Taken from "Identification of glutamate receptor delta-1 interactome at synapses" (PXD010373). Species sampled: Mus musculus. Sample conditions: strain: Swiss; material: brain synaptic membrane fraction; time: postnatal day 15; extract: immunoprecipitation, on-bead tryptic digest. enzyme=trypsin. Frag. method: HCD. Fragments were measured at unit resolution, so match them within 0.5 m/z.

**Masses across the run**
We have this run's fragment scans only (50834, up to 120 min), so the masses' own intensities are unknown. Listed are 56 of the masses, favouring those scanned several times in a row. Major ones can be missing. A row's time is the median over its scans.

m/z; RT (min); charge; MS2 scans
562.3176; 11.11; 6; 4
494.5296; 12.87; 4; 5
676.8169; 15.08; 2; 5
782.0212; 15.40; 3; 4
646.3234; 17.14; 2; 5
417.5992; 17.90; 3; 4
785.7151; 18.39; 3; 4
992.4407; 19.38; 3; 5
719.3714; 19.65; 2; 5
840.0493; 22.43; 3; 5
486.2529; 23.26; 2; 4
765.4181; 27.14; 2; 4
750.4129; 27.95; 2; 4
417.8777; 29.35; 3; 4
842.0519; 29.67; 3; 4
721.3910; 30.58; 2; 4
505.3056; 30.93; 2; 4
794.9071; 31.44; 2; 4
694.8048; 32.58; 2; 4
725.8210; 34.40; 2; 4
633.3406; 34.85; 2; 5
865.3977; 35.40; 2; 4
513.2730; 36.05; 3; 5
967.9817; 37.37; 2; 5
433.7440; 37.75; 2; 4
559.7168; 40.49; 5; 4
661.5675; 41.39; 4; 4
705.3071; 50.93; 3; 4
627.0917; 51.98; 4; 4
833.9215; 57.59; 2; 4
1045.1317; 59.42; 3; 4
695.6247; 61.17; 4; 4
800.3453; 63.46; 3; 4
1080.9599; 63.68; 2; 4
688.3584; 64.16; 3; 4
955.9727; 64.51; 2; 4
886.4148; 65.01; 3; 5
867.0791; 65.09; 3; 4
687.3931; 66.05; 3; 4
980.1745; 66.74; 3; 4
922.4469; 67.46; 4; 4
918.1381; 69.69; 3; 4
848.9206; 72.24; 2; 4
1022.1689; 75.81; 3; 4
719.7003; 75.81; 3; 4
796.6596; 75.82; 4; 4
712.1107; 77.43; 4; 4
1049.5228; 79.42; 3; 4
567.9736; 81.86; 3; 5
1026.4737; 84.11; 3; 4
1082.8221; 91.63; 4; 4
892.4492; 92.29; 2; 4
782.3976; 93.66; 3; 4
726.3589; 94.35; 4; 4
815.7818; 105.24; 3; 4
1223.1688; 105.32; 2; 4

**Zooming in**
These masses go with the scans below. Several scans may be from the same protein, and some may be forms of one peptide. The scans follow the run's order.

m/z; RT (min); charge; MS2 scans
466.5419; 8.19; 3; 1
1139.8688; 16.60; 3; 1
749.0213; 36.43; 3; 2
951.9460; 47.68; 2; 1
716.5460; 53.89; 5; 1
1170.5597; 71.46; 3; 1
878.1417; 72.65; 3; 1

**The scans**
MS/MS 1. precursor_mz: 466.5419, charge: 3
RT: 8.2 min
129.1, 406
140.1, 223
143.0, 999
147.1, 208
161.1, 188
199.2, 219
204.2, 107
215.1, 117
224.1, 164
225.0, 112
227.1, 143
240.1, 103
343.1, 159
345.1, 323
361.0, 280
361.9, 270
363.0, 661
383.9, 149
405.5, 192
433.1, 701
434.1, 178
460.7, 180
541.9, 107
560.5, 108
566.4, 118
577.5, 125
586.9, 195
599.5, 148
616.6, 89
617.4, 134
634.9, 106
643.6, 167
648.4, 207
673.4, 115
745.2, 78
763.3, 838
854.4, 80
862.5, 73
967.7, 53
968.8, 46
Sequence: unassigned

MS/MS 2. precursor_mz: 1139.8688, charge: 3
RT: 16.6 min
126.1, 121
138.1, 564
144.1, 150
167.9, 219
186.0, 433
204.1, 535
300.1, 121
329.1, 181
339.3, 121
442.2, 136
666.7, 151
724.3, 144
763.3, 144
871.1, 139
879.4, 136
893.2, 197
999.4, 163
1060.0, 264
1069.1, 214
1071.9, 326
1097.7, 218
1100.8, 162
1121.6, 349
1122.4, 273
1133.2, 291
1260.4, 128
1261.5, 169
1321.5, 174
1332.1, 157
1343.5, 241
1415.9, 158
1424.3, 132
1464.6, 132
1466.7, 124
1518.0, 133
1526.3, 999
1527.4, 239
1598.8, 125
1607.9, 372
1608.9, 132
Sequence: no reliable match

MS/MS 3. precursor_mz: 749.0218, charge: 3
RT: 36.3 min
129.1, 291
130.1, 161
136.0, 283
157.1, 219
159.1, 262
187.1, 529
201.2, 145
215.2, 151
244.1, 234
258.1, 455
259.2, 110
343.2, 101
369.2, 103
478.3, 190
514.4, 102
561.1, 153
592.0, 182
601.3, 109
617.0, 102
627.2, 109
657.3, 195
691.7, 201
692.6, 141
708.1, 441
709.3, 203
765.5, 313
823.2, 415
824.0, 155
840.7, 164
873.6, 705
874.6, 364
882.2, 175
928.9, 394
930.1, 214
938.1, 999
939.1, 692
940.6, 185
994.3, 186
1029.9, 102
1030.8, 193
Sequence: GEAIETDDTMGGIPAVNGRGER [confident, 99%]
Explained peaks:
129.1, 291 n/a
130.1, 161 n/a
136.0, 283 n/a
157.1, 219 y1-H2O
159.1, 262 a2
187.1, 529 b2
201.2, 145 n/a
215.2, 151 n/a
244.1, 234 n/a
258.1, 455 b3
259.2, 110 n/a
343.2, 101 y3-H2O or a4
369.2, 103 n/a
478.3, 190 y9++
514.4, 102 n/a
561.1, 153 b11++
592.0, 182 y12++
601.3, 109 b6
617.0, 102 n/a
627.2, 109 n/a
657.3, 195 y13++
691.7, 201 n/a
692.6, 141 n/a
708.1, 441 y14++
709.3, 203 n/a
765.5, 313 y15++
823.2, 415 y16++
824.0, 155 n/a
840.7, 164 n/a
873.6, 705 y17++
874.6, 364 n/a
882.2, 175 n/a
928.9, 394 n/a
930.1, 214 n/a
938.1, 999 y18++
939.1, 692 n/a
940.6, 185 n/a
994.3, 186 y19++
1029.9, 102 y20++
1030.8, 193 n/a

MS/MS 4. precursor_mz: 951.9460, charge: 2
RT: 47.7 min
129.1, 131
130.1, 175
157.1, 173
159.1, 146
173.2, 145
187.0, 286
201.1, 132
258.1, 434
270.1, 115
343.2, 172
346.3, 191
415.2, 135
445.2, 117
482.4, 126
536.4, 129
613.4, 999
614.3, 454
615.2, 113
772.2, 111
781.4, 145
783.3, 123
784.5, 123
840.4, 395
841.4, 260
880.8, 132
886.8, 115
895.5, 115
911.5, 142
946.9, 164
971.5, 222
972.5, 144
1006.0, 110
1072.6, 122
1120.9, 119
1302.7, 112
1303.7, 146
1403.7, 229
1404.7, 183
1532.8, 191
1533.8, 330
Sequence: GEAIETDDTMGGIPAVNGR [confident, 99%]
Explained peaks:
129.1, 131 n/a
130.1, 175 n/a
157.1, 173 y1-H2O
159.1, 146 a2
173.2, 145 n/a
187.0, 286 b2
201.1, 132 n/a
258.1, 434 b3
270.1, 115 n/a
343.2, 172 a4
346.3, 191 y3
415.2, 135 n/a
445.2, 117 y4
482.4, 126 n/a
536.4, 129 n/a
613.4, 999 y6
614.3, 454 y6 isotope
615.2, 113 n/a
772.2, 111 n/a
781.4, 145 n/a
783.3, 123 y8
784.5, 123 n/a
840.4, 395 y9
841.4, 260 y9 isotope
880.8, 132 n/a
886.8, 115 n/a
895.5, 115 n/a
911.5, 142 n/a
946.9, 164 n/a
971.5, 222 y10
972.5, 144 y10 isotope
1006.0, 110 n/a
1072.6, 122 y11
1120.9, 119 n/a
1302.7, 112 y13
1303.7, 146 n/a
1403.7, 229 y14
1404.7, 183 y14 isotope
1532.8, 191 y15
1533.8, 330 n/a

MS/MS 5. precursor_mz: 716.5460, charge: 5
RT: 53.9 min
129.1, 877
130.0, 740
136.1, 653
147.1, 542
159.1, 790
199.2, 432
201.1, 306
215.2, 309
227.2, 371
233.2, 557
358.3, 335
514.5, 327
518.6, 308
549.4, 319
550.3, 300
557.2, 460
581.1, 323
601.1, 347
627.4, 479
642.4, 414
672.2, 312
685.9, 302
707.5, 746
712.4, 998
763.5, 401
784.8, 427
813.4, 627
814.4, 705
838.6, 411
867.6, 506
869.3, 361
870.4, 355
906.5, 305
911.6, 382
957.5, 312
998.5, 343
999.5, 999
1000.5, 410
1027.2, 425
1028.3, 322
Sequence: FLKEAGHGTQKEEIPEEELAEDVEEIDHAER with an M+1 precursor [fairly confident, 90%]
Explained peaks:
129.1, 877 n/a
130.0, 740 n/a
136.1, 653 n/a
147.1, 542 n/a
159.1, 790 n/a
199.2, 432 n/a
201.1, 306 n/a
215.2, 309 n/a
227.2, 371 n/a
233.2, 557 a2
358.3, 335 n/a
514.5, 327 n/a
518.6, 308 n/a
549.4, 319 n/a
550.3, 300 n/a
557.2, 460 n/a
581.1, 323 n/a
601.1, 347 n/a
627.4, 479 y5
642.4, 414 n/a
672.2, 312 n/a
685.9, 302 n/a
707.5, 746 n/a
712.4, 998 n/a
763.5, 401 n/a
784.8, 427 n/a
813.4, 627 n/a
814.4, 705 n/a
838.6, 411 n/a
867.6, 506 n/a
869.3, 361 y7
870.4, 355 n/a
906.5, 305 n/a
911.6, 382 n/a
957.5, 312 n/a
998.5, 343 y8
999.5, 999 n/a
1000.5, 410 n/a
1027.2, 425 b18++
1028.3, 322 n/a

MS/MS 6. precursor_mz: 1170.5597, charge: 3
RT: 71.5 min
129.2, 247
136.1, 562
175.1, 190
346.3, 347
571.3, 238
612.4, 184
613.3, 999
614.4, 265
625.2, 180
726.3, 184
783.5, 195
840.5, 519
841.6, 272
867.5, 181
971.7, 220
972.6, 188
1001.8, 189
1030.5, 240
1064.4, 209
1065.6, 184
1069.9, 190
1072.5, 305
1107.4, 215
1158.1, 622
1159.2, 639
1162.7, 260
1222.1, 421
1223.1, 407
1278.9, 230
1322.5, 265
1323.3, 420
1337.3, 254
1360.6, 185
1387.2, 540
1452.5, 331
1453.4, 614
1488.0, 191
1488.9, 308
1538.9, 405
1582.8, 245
Compared with scan 4, the neutral mass is about 1606.78 Da heavier. Recurring here: that scan's y3, y6, y8, y9, y10 and y11.
Sequence: ALYSTAMESIQGGAARGEAIETDDTMGGIPAVNGR [fairly confident, 90%]
Explained peaks:
129.2, 247 n/a
136.1, 562 imm Y
175.1, 190 y1
346.3, 347 y3
571.3, 238 n/a
612.4, 184 n/a
613.3, 999 y6
614.4, 265 y6 isotope
625.2, 180 n/a
726.3, 184 y7
783.5, 195 y8
840.5, 519 y9
841.6, 272 y9 isotope
867.5, 181 b8
971.7, 220 y10
972.6, 188 n/a
1001.8, 189 n/a
1030.5, 240 n/a
1064.4, 209 n/a
1065.6, 184 n/a
1069.9, 190 n/a
1072.5, 305 y11
1107.4, 215 n/a
1158.1, 622 y24++
1159.2, 639 n/a
1162.7, 260 n/a
1222.1, 421 y25++
1223.1, 407 n/a
1278.9, 230 y26++
1322.5, 265 y27++
1323.3, 420 n/a
1337.3, 254 n/a
1360.6, 185 n/a
1387.2, 540 n/a
1452.5, 331 y29++
1453.4, 614 n/a
1488.0, 191 y30++
1488.9, 308 b30-H2O++
1538.9, 405 n/a
1582.8, 245 b32++

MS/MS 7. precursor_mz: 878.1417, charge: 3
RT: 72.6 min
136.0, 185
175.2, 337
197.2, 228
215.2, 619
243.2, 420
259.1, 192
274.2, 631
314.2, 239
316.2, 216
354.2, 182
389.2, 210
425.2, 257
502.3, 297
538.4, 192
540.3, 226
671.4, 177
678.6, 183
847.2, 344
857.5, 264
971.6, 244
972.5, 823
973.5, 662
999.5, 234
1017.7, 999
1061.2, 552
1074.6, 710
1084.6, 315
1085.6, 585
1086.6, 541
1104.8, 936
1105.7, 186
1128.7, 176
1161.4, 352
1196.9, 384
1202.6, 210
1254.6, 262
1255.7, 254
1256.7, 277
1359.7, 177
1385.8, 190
Sequence: no reliable match

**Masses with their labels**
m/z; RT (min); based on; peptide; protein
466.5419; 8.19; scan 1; unlabelled; -
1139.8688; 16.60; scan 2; unlabelled; -
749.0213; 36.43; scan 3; GEAIETDDTMGGIPAVNGRGER; Pip5k1c
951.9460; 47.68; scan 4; GEAIETDDTMGGIPAVNGR; Pip5k1c
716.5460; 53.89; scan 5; FLKEAGHGTQKEEIPEEELAEDVEEIDHAER with an M+1 precursor; Atp2b1
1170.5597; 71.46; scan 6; ALYSTAMESIQGGAARGEAIETDDTMGGIPAVNGR; Pip5k1c
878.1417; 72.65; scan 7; unlabelled; -

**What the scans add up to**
- Scans 3, 4 and 6: 3 peptides of Phosphatidylinositol 4-phosphate 5-kinase type-1 gamma (Pip5k1c, O70161). These scans cover residues 352-389 of its 661 residues.